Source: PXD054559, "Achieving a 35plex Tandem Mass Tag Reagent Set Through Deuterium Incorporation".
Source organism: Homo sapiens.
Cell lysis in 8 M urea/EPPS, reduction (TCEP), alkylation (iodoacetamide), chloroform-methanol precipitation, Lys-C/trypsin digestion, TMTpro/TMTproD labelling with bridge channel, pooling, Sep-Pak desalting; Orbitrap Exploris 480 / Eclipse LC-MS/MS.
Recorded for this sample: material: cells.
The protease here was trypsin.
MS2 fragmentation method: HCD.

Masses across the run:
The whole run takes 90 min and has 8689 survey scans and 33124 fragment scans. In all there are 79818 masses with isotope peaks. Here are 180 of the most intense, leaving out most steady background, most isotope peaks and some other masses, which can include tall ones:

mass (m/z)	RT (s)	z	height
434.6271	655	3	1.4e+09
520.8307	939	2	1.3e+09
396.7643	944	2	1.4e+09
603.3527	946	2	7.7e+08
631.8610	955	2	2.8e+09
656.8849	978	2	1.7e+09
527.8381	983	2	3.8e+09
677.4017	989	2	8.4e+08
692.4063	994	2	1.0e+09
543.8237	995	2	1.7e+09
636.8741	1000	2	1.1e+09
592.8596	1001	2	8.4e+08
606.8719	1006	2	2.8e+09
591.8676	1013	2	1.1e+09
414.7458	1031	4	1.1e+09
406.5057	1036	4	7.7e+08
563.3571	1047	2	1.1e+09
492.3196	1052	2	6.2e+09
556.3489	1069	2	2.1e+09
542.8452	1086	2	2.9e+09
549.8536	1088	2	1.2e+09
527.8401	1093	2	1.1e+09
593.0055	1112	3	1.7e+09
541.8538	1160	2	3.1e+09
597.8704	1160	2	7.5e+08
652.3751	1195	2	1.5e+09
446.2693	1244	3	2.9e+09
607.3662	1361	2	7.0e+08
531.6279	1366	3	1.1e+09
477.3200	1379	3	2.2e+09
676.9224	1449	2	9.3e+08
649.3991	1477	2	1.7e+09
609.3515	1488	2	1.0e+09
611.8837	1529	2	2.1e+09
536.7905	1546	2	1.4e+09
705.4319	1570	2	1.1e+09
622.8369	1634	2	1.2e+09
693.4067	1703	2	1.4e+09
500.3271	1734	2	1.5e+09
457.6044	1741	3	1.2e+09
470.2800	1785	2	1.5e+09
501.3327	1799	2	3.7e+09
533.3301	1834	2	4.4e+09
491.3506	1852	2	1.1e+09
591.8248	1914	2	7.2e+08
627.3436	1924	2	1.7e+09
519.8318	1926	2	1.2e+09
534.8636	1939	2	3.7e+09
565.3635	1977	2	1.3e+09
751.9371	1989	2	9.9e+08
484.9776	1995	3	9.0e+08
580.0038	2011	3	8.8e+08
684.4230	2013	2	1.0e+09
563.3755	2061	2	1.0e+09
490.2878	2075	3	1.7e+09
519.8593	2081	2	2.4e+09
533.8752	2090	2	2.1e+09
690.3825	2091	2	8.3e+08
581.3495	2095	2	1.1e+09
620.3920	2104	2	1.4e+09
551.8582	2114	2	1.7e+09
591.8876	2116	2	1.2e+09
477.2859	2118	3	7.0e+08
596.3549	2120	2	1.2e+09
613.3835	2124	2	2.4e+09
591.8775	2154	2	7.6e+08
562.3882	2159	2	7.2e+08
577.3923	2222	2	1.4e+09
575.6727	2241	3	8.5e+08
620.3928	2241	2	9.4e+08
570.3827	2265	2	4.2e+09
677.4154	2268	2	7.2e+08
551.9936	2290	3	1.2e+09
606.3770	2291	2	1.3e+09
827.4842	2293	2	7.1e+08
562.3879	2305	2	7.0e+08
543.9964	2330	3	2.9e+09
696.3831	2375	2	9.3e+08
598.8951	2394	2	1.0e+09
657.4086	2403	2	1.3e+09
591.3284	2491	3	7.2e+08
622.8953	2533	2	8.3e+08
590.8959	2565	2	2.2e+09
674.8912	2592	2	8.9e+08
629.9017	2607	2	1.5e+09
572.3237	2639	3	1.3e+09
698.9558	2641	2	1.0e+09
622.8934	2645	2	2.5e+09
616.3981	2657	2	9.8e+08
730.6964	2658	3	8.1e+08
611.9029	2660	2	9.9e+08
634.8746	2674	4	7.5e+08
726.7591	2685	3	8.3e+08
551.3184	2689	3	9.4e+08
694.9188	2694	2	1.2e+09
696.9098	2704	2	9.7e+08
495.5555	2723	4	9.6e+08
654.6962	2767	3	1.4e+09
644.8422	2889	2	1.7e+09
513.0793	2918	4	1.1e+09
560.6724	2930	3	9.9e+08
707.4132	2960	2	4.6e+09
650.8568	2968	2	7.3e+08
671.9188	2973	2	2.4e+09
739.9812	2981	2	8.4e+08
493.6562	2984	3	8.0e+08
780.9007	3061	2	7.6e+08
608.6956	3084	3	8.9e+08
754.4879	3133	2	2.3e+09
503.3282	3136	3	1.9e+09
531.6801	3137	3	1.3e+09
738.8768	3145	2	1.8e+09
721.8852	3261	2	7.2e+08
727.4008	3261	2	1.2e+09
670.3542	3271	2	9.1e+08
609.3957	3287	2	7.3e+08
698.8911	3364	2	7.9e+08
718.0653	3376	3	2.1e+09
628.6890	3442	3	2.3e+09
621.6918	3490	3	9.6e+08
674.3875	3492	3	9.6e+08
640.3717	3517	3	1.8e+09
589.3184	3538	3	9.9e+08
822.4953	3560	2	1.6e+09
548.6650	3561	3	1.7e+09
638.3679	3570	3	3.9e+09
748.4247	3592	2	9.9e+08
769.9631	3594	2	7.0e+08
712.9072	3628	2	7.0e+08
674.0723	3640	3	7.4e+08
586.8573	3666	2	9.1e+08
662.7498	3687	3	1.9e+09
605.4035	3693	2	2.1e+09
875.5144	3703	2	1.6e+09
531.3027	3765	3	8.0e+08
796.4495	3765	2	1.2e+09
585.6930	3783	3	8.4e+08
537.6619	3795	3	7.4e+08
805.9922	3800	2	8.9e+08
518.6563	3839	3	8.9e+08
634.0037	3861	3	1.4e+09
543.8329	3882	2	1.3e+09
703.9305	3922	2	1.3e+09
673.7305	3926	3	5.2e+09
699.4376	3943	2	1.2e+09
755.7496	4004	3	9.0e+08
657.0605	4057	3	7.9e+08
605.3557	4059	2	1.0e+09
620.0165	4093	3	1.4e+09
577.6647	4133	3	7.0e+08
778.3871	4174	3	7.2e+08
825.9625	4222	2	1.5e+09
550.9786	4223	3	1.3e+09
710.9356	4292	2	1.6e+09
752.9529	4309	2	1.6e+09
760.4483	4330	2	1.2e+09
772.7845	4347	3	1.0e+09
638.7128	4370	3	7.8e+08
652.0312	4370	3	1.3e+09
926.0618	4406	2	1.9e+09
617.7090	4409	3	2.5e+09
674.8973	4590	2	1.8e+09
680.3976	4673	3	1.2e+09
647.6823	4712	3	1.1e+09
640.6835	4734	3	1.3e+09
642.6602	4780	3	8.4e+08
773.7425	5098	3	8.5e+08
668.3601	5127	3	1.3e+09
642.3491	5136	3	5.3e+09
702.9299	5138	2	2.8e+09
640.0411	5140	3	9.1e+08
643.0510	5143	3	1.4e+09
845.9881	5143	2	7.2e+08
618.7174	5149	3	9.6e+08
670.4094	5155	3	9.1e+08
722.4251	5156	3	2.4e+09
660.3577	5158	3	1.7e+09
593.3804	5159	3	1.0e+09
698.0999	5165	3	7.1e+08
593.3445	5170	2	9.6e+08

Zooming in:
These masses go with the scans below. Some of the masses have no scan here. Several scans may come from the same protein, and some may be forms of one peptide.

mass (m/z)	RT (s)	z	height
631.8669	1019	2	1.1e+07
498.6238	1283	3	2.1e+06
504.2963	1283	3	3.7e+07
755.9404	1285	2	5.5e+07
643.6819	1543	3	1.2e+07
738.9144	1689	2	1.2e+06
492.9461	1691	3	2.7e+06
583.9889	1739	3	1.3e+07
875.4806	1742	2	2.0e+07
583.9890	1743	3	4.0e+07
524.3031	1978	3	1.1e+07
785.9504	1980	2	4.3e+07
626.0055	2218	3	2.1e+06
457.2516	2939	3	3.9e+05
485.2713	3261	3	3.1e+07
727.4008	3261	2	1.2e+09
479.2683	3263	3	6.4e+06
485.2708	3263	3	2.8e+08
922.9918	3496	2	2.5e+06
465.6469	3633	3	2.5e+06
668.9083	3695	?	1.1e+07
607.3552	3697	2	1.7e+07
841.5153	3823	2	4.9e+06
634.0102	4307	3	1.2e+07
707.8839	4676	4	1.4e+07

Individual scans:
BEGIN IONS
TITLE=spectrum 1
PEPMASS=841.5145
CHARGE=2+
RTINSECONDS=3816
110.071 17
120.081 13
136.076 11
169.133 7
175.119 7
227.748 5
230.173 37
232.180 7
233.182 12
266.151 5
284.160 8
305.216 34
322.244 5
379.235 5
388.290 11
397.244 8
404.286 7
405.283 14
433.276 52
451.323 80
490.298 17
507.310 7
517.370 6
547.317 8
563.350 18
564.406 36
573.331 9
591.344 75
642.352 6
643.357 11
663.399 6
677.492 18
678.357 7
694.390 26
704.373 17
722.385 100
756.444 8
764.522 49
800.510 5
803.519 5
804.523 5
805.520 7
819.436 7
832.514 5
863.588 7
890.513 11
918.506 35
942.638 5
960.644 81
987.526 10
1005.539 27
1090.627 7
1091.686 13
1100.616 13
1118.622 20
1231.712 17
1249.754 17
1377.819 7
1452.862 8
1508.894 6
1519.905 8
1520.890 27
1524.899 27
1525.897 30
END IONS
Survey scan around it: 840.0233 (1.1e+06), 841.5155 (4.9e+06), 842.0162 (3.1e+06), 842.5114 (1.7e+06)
Marked peaks: 266.15 int PVS-H2O | 284.16 int PVS | 305.22 intact tag | 397.24 int PVSL | 405.28 a1 | 433.28 b1 | 451.32 y1 | 490.30 b2 | 563.35 a3 | 564.41 y2 | 573.33 b3-H2O | 591.34 b3 | 677.49 y3 | 694.39 a4 | 704.37 b4-H2O | 722.39 b4 | 764.52 y4 | 819.44 b5 | 832.51 prec-H2O++ | 863.59 y5 | 890.51 a6 | 918.51 b6 | 942.64 y6-H2O | 960.64 y6 | 987.53 b7-H2O | 1005.54 b7 | 1090.63 a8 | 1091.69 y7 | 1100.62 b8-H2O | 1118.62 b8 | 1231.71 b9 | 1249.75 y9
ID: (tmtpro)-QGTMPVSLLK(tmtpro) 99%
Source protein: Nucleoporin Nup43 (NUP43, Q8NFH3)

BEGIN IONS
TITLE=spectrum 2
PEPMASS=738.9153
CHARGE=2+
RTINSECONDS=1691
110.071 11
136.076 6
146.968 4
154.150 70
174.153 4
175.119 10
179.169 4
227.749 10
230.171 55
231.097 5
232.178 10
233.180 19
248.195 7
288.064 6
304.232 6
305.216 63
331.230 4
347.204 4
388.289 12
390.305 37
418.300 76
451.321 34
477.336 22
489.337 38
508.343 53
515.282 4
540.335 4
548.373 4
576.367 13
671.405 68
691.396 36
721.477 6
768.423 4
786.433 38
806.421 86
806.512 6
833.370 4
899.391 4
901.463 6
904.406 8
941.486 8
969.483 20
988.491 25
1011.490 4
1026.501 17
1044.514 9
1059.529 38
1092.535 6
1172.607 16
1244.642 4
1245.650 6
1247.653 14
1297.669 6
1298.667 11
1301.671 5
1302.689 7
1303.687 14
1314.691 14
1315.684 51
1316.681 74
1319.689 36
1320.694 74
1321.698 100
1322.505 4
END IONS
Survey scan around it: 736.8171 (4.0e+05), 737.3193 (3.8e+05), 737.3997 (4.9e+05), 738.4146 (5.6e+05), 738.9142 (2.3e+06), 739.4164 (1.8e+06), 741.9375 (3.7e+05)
Marked peaks: 136.08 Y immonium | 305.22 intact tag | 390.31 a1 | 418.30 b1 | 451.32 y1 | 489.34 b2 | 508.34 y2 | 548.37 a3 | 576.37 b3 | 671.41 y3 | 691.40 b4 | 768.42 y4-H2O | 786.43 y4 | 806.42 b5 | 901.46 y5 | 941.49 a6 | 969.48 b6 | 988.49 y6 | 1026.50 b7 | 1059.53 y7
ID: (tmtpro)-LASDDYGK(tmtpro) 99%
Source protein: Spectrin alpha chain, non-erythrocytic 1 (SPTAN1, Q13813)

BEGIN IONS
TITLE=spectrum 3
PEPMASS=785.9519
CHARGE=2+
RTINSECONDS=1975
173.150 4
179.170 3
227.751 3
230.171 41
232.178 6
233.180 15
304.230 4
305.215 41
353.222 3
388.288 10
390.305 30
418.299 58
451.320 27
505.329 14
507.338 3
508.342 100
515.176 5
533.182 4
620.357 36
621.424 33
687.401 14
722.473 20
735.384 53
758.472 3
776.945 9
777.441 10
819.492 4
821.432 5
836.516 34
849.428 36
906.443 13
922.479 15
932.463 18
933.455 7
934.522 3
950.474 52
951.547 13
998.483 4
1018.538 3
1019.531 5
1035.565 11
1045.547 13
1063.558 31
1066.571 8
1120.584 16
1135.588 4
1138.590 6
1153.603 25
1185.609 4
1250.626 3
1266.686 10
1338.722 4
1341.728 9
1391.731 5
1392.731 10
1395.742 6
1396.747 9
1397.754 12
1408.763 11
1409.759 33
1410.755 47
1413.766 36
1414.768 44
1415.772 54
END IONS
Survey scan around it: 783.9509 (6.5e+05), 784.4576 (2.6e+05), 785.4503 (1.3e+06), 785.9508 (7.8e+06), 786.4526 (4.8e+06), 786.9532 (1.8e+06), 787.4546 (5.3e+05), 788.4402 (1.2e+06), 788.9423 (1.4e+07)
Marked peaks: 305.22 intact tag | 390.31 a1 | 418.30 b1 | 451.32 y1 | 505.33 b2 | 508.34 y2 | 620.36 b3 | 621.42 y3 | 722.47 y4 | 735.38 b4 | 776.95 prec-H2O++ | 777.44 prec-NH3++ | 819.49 y5-NH3 | 821.43 a5 | 836.52 y5 | 849.43 b5 | 922.48 a6 | 932.46 b6-H2O | 933.46 b6-NH3 | 934.52 y6-NH3 | 950.47 b6 | 951.55 y6 | 1035.57 a7 | 1045.55 b7-H2O | 1063.56 b7 | 1066.57 y7 | 1120.58 b8 | 1135.59 y8-H2O | 1153.60 y8
ID: (tmtpro)-LSDDNTIGK(tmtpro) 99%
Source protein: Spectrin alpha chain, non-erythrocytic 1 (SPTAN1, Q13813)

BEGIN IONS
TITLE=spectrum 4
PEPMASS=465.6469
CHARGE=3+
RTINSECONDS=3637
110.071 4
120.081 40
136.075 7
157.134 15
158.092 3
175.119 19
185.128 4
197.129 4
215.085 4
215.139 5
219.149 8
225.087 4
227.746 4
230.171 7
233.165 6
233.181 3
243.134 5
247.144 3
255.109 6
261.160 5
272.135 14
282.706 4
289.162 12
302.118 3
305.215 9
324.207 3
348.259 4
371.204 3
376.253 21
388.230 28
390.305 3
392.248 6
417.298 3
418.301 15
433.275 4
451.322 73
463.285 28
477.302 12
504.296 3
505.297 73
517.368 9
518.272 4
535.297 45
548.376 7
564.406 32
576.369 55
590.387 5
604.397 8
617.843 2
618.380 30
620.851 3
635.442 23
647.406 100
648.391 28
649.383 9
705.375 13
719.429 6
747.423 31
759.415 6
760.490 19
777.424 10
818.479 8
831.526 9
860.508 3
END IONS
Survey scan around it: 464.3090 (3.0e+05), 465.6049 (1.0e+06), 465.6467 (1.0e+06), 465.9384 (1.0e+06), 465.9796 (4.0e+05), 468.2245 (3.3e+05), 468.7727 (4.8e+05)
Marked peaks: 282.71 y2++ | 305.22 intact tag | 392.25 b1 | 451.32 y1 | 463.29 b2 | 548.38 a3 | 564.41 y2 | 576.37 b3 | 635.44 y3 | 647.41 b4 | 760.49 b5 | 831.53 b6
ID: (tmtpro)-SALALAIK(tmtpro) 99%
Source protein: Proteasome subunit alpha type-4 (PSMA4, P25789)

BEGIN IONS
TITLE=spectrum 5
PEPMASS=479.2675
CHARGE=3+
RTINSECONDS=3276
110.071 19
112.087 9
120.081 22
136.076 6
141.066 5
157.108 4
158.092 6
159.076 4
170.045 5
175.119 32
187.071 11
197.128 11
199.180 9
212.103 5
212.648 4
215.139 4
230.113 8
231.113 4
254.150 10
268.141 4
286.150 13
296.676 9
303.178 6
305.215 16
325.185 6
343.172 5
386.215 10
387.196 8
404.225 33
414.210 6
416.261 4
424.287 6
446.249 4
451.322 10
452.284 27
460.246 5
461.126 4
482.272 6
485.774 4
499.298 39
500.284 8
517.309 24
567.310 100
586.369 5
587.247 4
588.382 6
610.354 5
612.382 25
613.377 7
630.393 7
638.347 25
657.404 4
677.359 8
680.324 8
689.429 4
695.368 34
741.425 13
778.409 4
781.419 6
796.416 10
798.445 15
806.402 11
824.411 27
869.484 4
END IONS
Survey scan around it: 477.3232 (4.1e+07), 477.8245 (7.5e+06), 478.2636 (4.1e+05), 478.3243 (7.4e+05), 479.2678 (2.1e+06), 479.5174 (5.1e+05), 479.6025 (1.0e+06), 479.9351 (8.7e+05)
Marked peaks: nothing assigned
ID: unassigned

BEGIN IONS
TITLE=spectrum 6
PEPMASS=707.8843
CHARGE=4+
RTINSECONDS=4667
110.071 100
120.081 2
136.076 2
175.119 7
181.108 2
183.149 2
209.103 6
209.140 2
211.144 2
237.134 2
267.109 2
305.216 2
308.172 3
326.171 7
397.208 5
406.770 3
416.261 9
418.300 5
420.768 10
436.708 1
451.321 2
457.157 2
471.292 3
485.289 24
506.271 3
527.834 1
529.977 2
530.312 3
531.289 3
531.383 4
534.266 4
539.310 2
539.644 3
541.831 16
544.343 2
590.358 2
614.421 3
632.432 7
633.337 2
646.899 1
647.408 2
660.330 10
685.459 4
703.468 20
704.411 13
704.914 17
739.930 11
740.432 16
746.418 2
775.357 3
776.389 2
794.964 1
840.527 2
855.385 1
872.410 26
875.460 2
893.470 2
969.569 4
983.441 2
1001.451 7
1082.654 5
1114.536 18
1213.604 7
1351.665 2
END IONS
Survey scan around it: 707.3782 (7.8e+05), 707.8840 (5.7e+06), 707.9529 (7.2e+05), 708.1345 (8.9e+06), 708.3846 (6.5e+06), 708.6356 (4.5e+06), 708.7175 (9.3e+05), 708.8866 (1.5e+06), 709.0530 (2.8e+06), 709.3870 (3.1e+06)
Marked peaks: 110.07 H immonium | 175.12 y1 | 181.11 int AH-CO | 183.15 int LP-CO | 209.10 int AH | 209.14 int HV-CO | 211.14 int LP | 237.13 int HV | 267.11 int HE | 305.22 intact tag | 308.17 int AHV | 326.17 int PLD | 397.21 int PLDA | 416.26 y3 | 418.30 b1 | 420.77 b5++ | 436.71 y7++ | 457.16 int PDED | 485.29 b6++ | 531.29 y4 | 531.38 b2 | 534.27 int PLDAH | 539.31 b12+++ | 539.64 b12+++ iso1 | 541.83 b7++ | 590.36 b8++ | 614.42 b3-H2O | 632.43 b3 | 633.34 int PLDAHV | 646.90 b9++ | 660.33 y5 | 685.46 b4-H2O | 703.47 b4 | 704.41 b10++ | 704.91 b10++ iso1 | 739.93 b11++ | 740.43 b11++ iso1 | 775.36 y6 | 840.53 b5 | 855.39 y7-NH3 | 872.41 y7 | 969.57 b6 | 983.44 y8-H2O | 1001.45 y8 | 1082.65 b7 | 1114.54 y9 | 1213.60 y10
ID: (tmtpro)-LLTAHELPLDAHVLEPDEDLQR 99%
Source protein: Splicing factor Cactin (CACTIN, Q8WUQ7)

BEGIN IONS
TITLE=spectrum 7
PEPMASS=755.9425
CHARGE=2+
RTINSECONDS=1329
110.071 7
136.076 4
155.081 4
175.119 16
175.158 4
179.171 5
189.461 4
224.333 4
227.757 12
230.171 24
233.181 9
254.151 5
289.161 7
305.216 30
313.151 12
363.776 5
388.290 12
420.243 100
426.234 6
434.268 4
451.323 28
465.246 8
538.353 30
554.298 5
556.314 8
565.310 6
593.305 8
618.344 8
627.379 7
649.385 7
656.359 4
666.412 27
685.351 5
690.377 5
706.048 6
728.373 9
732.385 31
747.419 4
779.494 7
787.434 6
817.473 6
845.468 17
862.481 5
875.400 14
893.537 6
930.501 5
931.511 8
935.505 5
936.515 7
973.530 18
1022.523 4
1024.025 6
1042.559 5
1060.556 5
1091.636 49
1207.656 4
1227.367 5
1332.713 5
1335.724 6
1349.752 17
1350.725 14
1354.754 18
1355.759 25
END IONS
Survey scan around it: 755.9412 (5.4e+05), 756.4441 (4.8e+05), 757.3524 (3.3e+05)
Marked peaks: 305.22 intact tag | 313.15 int PTN | 420.24 b1 | 426.23 int PTNI | 451.32 y1 | 538.35 y2 | 618.34 b3 | 649.39 y3-NH3 | 666.41 y3 | 732.39 b4 | 747.42 prec-NH3++ | 779.49 y4 | 817.47 a5 | 845.47 b5 | 893.54 y5 | 973.53 b6 | 1042.56 b7-H2O | 1060.56 b7 | 1091.64 y7
ID: (tmtpro)-DPTNIQSK(tmtpro) 99%
Source protein: Spectrin alpha chain, non-erythrocytic 1 (SPTAN1, Q13813)

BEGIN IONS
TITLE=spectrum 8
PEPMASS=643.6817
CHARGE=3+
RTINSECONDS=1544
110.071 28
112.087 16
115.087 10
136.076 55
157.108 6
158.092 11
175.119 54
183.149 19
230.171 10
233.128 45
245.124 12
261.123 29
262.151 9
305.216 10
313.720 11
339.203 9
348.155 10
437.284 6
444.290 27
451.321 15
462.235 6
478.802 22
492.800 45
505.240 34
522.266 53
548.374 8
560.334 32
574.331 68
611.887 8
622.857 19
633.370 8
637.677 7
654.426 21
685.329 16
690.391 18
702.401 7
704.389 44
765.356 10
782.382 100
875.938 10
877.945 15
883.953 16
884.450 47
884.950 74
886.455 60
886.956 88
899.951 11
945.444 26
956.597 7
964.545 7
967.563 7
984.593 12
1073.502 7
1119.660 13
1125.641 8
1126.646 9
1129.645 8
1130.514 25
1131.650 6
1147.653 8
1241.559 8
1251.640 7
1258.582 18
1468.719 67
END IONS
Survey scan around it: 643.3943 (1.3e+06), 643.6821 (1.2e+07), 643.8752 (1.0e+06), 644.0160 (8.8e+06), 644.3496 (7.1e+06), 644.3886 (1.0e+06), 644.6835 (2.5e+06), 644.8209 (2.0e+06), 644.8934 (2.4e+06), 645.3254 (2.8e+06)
Marked peaks: 112.09 R-NH3 immonium | 136.08 Y immonium | 157.11 y1-H2O | 158.09 y1-NH3 | 175.12 y1 | 233.13 int YP-CO | 245.12 y2-NH3 | 261.12 int YP | 262.15 y2 | 305.22 intact tag | 339.20 int PIQ | 348.16 int PYS | 492.80 b6++ | 505.24 y4-NH3 | 522.27 y4 | 574.33 b7++ | 622.86 b8++ | 637.68 prec-H2O+++ | 654.43 b3-NH3 | 685.33 y5 | 704.39 b9++ | 765.36 y6-NH3 | 782.38 y6 | 945.44 y7 | 956.60 a6 | 967.56 b6-NH3 | 984.59 b6 | 1073.50 y8 | 1119.66 a7 | 1129.65 b7-H2O | 1147.65 b7 | 1241.56 y10-NH3 | 1258.58 y10 | 1468.72 y12
ID: (tmtpro)-RPIQGQYPYPYSR 99%
Source protein: AT-rich interactive domain-containing protein 1B (ARID1B, Q8NFD5)

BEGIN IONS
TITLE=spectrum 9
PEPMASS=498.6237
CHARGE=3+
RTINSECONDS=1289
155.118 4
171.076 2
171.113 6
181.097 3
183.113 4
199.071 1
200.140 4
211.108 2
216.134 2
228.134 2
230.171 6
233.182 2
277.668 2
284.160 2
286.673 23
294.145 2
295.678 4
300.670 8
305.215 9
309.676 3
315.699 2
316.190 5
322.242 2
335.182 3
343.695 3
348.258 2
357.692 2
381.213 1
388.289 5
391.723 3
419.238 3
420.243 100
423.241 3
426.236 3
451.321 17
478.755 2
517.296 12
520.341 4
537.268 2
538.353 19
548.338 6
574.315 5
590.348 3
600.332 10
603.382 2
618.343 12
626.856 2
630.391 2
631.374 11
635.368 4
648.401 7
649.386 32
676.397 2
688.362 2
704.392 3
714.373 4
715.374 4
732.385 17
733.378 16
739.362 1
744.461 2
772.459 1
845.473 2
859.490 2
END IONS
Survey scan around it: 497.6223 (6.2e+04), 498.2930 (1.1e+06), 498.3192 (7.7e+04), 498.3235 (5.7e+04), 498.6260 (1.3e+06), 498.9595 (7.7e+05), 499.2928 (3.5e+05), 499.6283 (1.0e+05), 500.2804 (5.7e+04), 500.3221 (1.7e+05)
Against scan 7, this peptide measures about 17.02 Da lighter. Shared peaks include that scan's b1, b3, b4, b5, y1 and y2. Moved by the same mass: that scan's y3 to 649.39.
Marked peaks: 171.08 int Q(-nh3)S-CO | 199.07 int Q(-nh3)S | 200.14 int NI-CO | 228.13 int NI | 305.22 intact tag | 316.19 y3-H2O++ | 420.24 b1 | 426.24 int PTNI | 451.32 y1 | 517.30 b2 | 520.34 y2-H2O | 537.27 int PTNIQ(-nh3) | 538.35 y2 | 590.35 a3 | 600.33 b3-H2O | 618.34 b3 | 631.37 y3-H2O | 649.39 y3 | 704.39 a4 | 714.37 b4-H2O | 732.39 b4 | 744.46 y4-H2O | 845.47 b5 | 859.49 y5-NH3
ID: (tmtpro)-DPTNIQ(-nh3)SK(tmtpro) 90%
Source protein: Spectrin alpha chain, non-erythrocytic 1 (SPTAN1, Q13813)

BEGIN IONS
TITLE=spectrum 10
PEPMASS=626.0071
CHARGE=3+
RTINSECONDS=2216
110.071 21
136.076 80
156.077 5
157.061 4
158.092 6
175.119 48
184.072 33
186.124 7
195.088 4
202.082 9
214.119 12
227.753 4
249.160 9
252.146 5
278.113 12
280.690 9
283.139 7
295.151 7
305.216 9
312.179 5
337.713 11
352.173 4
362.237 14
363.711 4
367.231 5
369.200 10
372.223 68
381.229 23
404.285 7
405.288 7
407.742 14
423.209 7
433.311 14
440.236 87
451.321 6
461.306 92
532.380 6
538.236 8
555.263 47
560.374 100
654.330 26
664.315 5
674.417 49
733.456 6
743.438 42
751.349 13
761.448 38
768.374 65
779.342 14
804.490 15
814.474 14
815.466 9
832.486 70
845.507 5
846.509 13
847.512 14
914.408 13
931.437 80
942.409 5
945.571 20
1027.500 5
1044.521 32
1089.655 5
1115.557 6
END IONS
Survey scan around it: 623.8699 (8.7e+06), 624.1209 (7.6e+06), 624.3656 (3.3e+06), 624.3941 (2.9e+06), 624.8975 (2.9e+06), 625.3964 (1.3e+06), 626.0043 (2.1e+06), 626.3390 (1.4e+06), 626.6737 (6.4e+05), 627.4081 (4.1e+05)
Marked peaks: 110.07 H immonium | 136.08 Y immonium | 158.09 y1-NH3 | 175.12 y1 | 184.07 int NS-H2O | 186.12 int VN-CO | 195.09 int GH | 202.08 int NS | 214.12 int VN | 278.11 int YN | 295.15 y2-NH3 | 305.22 intact tag | 312.18 y2 | 352.17 y3-NH3 | 362.24 b1 | 369.20 y3 | 423.21 y4-NH3 | 433.31 a2 | 440.24 y4 | 461.31 b2 | 532.38 a3 | 538.24 y5-NH3 | 555.26 y5 | 560.37 b3 | 654.33 y6 | 674.42 b4 | 733.46 a5 | 743.44 b5-H2O | 751.35 y7-NH3 | 761.45 b5 | 768.37 y7 | 804.49 a6 | 814.47 b6-H2O | 815.47 b6-NH3 | 832.49 b6 | 914.41 y8-NH3 | 931.44 y8 | 945.57 b7 | 1027.50 y9-NH3 | 1044.52 y9 | 1115.56 y10
ID: (tmtpro)-GVVNSALYNVDAGHR 99%
Source protein: Prohibitin 1 (PHB1, P35232)

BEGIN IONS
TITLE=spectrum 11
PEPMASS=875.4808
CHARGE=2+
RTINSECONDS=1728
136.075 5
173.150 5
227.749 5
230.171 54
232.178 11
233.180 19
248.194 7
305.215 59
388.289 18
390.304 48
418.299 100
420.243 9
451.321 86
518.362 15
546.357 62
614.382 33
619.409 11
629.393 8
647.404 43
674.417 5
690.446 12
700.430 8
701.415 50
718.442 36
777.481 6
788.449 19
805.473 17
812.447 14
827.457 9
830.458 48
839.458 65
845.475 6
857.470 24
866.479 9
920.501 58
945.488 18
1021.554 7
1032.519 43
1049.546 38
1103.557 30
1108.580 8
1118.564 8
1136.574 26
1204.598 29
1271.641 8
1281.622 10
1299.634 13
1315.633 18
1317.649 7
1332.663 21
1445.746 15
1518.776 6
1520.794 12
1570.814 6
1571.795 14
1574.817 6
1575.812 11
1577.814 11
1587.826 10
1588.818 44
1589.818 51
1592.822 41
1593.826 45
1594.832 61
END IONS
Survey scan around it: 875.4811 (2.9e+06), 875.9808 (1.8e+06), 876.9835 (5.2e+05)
Marked peaks: 136.08 Y immonium | 305.22 intact tag | 390.30 a1 | 418.30 b1 | 451.32 y1 | 518.36 a2 | 546.36 b2 | 614.38 y2 | 619.41 a3 | 629.39 b3-H2O | 647.40 b3 | 690.45 a4 | 700.43 b4-H2O | 701.42 y3 | 718.44 b4 | 777.48 a5 | 788.45 b5-NH3 | 805.47 b5 | 812.45 y4-H2O | 830.46 y4 | 866.48 prec-H2O++ | 920.50 b6 | 945.49 y5 | 1021.55 a7 | 1032.52 y6 | 1049.55 b7 | 1103.56 y7 | 1108.58 a8 | 1118.56 b8-H2O | 1136.57 b8 | 1204.60 y8 | 1271.64 a9 | 1281.62 b9-H2O | 1299.63 b9 | 1315.63 y9-NH3 | 1332.66 y9
ID: (tmtpro)-LQTASDESYK(tmtpro) 99%
Source protein: Spectrin alpha chain, non-erythrocytic 1 (SPTAN1, Q13813)

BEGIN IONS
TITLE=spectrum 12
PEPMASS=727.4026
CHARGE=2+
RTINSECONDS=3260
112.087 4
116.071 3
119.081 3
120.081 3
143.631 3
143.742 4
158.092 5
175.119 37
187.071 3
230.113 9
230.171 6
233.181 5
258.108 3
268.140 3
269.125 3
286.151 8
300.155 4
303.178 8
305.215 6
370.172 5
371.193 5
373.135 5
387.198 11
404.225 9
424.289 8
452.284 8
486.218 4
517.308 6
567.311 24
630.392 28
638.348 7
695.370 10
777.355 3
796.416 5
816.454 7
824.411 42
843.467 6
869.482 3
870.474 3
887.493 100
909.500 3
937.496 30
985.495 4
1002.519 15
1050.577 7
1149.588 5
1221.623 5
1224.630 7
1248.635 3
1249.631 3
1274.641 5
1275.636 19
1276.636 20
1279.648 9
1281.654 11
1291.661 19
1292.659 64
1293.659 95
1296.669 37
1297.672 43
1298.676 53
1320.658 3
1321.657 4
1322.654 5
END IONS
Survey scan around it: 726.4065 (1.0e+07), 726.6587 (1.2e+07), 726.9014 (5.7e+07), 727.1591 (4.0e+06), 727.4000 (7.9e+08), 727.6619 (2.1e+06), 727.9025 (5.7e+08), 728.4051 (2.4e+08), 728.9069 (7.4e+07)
Marked peaks: 112.09 R-NH3 immonium | 120.08 F immonium | 158.09 y1-NH3 | 175.12 y1 | 187.07 int DA | 230.11 int TQ | 258.11 int AGE | 286.15 y2-NH3 | 300.16 int GEL | 303.18 y2 | 305.22 intact tag | 371.19 int AGEL | 373.14 int DAGE | 387.20 y3-NH3 | 404.23 y3 | 424.29 a1 | 452.28 b1 | 517.31 y4 | 567.31 b2 | 630.39 y5 | 638.35 b3 | 695.37 b4 | 796.42 a5 | 816.45 y7 | 824.41 b5 | 869.48 y8-H2O | 870.47 y8-NH3 | 887.49 y8 | 909.50 a6 | 937.50 b6 | 985.50 y9-NH3 | 1002.52 y9 | 1050.58 b7
ID: (tmtpro)-FDAGELITQR 99%
Source protein: Prohibitin 1 (PHB1, P35232)

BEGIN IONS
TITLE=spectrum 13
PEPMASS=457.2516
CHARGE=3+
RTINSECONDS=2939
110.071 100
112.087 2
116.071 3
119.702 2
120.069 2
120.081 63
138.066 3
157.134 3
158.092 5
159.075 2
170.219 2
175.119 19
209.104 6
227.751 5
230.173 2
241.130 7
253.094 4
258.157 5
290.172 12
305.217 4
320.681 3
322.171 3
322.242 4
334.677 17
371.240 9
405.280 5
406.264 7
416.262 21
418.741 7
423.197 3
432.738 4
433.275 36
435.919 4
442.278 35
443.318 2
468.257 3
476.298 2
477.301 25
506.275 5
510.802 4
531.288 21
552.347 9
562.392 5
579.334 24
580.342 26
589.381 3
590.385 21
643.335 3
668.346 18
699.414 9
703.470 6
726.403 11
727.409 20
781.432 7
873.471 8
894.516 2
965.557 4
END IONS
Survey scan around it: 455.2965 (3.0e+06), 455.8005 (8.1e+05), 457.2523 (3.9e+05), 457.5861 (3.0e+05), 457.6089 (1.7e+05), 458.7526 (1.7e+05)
Marked peaks: 110.07 H immonium | 112.09 R-NH3 immonium | 120.08 F immonium | 158.09 y1-NH3 | 175.12 y1 | 209.10 int HA | 258.16 y2-CH4SO | 290.17 y5-CH4SO++ | 305.22 intact tag | 322.17 y5++ | 371.24 y3-CH4SO | 405.28 a1 | 432.74 b4++ | 433.28 b1 | 435.92 prec-CH4SO+++ | 442.28 y4-CH4SO | 468.26 b5++ | 506.28 y4 | 552.35 a2 | 579.33 y5-CH4SO | 580.34 b2 | 643.34 y5 | 699.41 a3 | 726.40 y6-CH4SO | 727.41 b3 | 873.47 y7-CH4SO
ID: (tmtpro)-QFFHAIM(ox)R 99%
Source protein: ATP-dependent translocase ABCB1 (ABCB1, P08183)
Further peaks fit a co-eluting peptide: (tmtpro)-TALIHDGLAR/3 at m/z 457.61, with 416.26 y4 | 477.30 b2 | 531.29 y5 | 590.39 b3 | 668.35 y6 | 703.47 b4 | 781.43 y7 | 894.52 y8 | 965.56 y9

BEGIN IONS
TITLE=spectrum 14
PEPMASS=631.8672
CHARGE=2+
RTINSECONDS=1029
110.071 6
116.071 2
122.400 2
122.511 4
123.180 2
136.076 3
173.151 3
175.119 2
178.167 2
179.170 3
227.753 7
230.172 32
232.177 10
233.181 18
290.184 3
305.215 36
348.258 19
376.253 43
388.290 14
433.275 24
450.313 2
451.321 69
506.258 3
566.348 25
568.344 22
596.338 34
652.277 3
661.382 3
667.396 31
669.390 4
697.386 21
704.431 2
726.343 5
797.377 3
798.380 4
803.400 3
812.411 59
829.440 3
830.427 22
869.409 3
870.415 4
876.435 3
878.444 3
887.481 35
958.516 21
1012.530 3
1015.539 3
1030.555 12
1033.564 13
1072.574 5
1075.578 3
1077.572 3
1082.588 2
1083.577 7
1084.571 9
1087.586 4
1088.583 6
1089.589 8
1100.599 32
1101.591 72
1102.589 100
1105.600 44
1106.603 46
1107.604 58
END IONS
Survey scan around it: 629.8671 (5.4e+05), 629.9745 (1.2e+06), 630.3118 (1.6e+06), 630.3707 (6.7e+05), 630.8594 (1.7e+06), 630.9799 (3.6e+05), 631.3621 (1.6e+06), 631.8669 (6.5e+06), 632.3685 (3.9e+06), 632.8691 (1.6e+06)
Marked peaks: nothing assigned
ID: not identified

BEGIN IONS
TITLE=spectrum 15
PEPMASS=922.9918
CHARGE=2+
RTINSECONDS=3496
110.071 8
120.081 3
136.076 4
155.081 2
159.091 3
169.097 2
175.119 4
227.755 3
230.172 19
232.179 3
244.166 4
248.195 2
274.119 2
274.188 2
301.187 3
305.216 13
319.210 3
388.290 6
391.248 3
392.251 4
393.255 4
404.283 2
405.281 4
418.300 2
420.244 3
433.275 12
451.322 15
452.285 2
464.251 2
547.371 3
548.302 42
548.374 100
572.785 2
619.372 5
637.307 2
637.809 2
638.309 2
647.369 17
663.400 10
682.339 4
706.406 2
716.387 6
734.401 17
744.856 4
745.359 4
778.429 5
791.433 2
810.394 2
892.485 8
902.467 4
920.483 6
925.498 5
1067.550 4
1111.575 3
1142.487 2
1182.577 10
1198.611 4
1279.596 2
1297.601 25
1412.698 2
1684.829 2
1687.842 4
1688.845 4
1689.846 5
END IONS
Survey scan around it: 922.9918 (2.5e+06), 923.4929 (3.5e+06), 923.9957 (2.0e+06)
Marked peaks: 120.08 F immonium | 159.09 W immonium | 274.12 int SW | 305.22 intact tag | 405.28 a1 | 433.28 b1 | 451.32 y1 | 548.30 b2 | 548.37 y2 | 619.37 a3 | 647.37 b3 | 663.40 y3 | 706.41 a4 | 716.39 b4-H2O | 734.40 b4 | 778.43 y4 | 892.49 a5 | 902.47 b5-H2O | 920.48 b5 | 925.50 y5 | 1067.55 b6 | 1111.58 y6 | 1182.58 b7 | 1198.61 y7 | 1279.60 b8-H2O | 1297.60 b8 | 1412.70 y9
ID: (tmtpro)-QDVSWFDDPK(tmtpro) 99%
Source protein: ATP-dependent translocase ABCB1 (ABCB1, P08183)

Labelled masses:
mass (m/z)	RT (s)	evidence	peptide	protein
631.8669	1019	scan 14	no label	-
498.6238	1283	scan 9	(tmtpro)-DPTNIQ(-nh3)SK(tmtpro)	SPTAN1
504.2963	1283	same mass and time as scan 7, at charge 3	(tmtpro)-DPTNIQSK(tmtpro)	SPTAN1
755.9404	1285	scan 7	(tmtpro)-DPTNIQSK(tmtpro)	SPTAN1
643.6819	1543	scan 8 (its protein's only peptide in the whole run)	(tmtpro)-RPIQGQYPYPYSR	ARID1B (rests on one peptide)
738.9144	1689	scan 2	(tmtpro)-LASDDYGK(tmtpro)	SPTAN1
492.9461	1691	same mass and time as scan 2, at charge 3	(tmtpro)-LASDDYGK(tmtpro)	SPTAN1
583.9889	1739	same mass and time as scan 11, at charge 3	(tmtpro)-LQTASDESYK(tmtpro)	SPTAN1
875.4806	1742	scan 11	(tmtpro)-LQTASDESYK(tmtpro)	SPTAN1
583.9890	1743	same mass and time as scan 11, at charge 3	(tmtpro)-LQTASDESYK(tmtpro)	SPTAN1
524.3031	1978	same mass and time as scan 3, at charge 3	(tmtpro)-LSDDNTIGK(tmtpro)	SPTAN1
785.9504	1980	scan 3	(tmtpro)-LSDDNTIGK(tmtpro)	SPTAN1
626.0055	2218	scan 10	(tmtpro)-GVVNSALYNVDAGHR	PHB1
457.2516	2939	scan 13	(tmtpro)-QFFHAIM(ox)R	ABCB1
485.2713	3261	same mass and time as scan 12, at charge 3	(tmtpro)-FDAGELITQR	PHB1
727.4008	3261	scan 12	(tmtpro)-FDAGELITQR	PHB1
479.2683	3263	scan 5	no label	-
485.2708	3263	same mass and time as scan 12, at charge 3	(tmtpro)-FDAGELITQR	PHB1
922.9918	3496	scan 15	(tmtpro)-QDVSWFDDPK(tmtpro)	ABCB1
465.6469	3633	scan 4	(tmtpro)-SALALAIK(tmtpro)	PSMA4
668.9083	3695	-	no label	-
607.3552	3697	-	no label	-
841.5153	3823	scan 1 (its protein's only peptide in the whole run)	(tmtpro)-QGTMPVSLLK(tmtpro)	NUP43 (rests on one peptide)
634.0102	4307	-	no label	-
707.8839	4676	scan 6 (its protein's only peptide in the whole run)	(tmtpro)-LLTAHELPLDAHVLEPDEDLQR	CACTIN (rests on one peptide)

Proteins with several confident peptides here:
- Scans 2, 3, 7, 9 and 11: 4 peptides of Spectrin alpha chain, non-erythrocytic 1 (SPTAN1, Q13813). These scans cover residues 701-708, 1571-1588 and 1830-1838 of its 2472 residues.
- Scans 10 and 12: 2 peptides of Prohibitin 1 (PHB1, P35232). These scans cover residues 21-35 and 134-143 of its 272 residues.
- Scans 13 and 15: 2 peptides of ATP-dependent translocase ABCB1 (ABCB1, P08183). These scans cover residues 150-157 and 799-808 of its 1280 residues.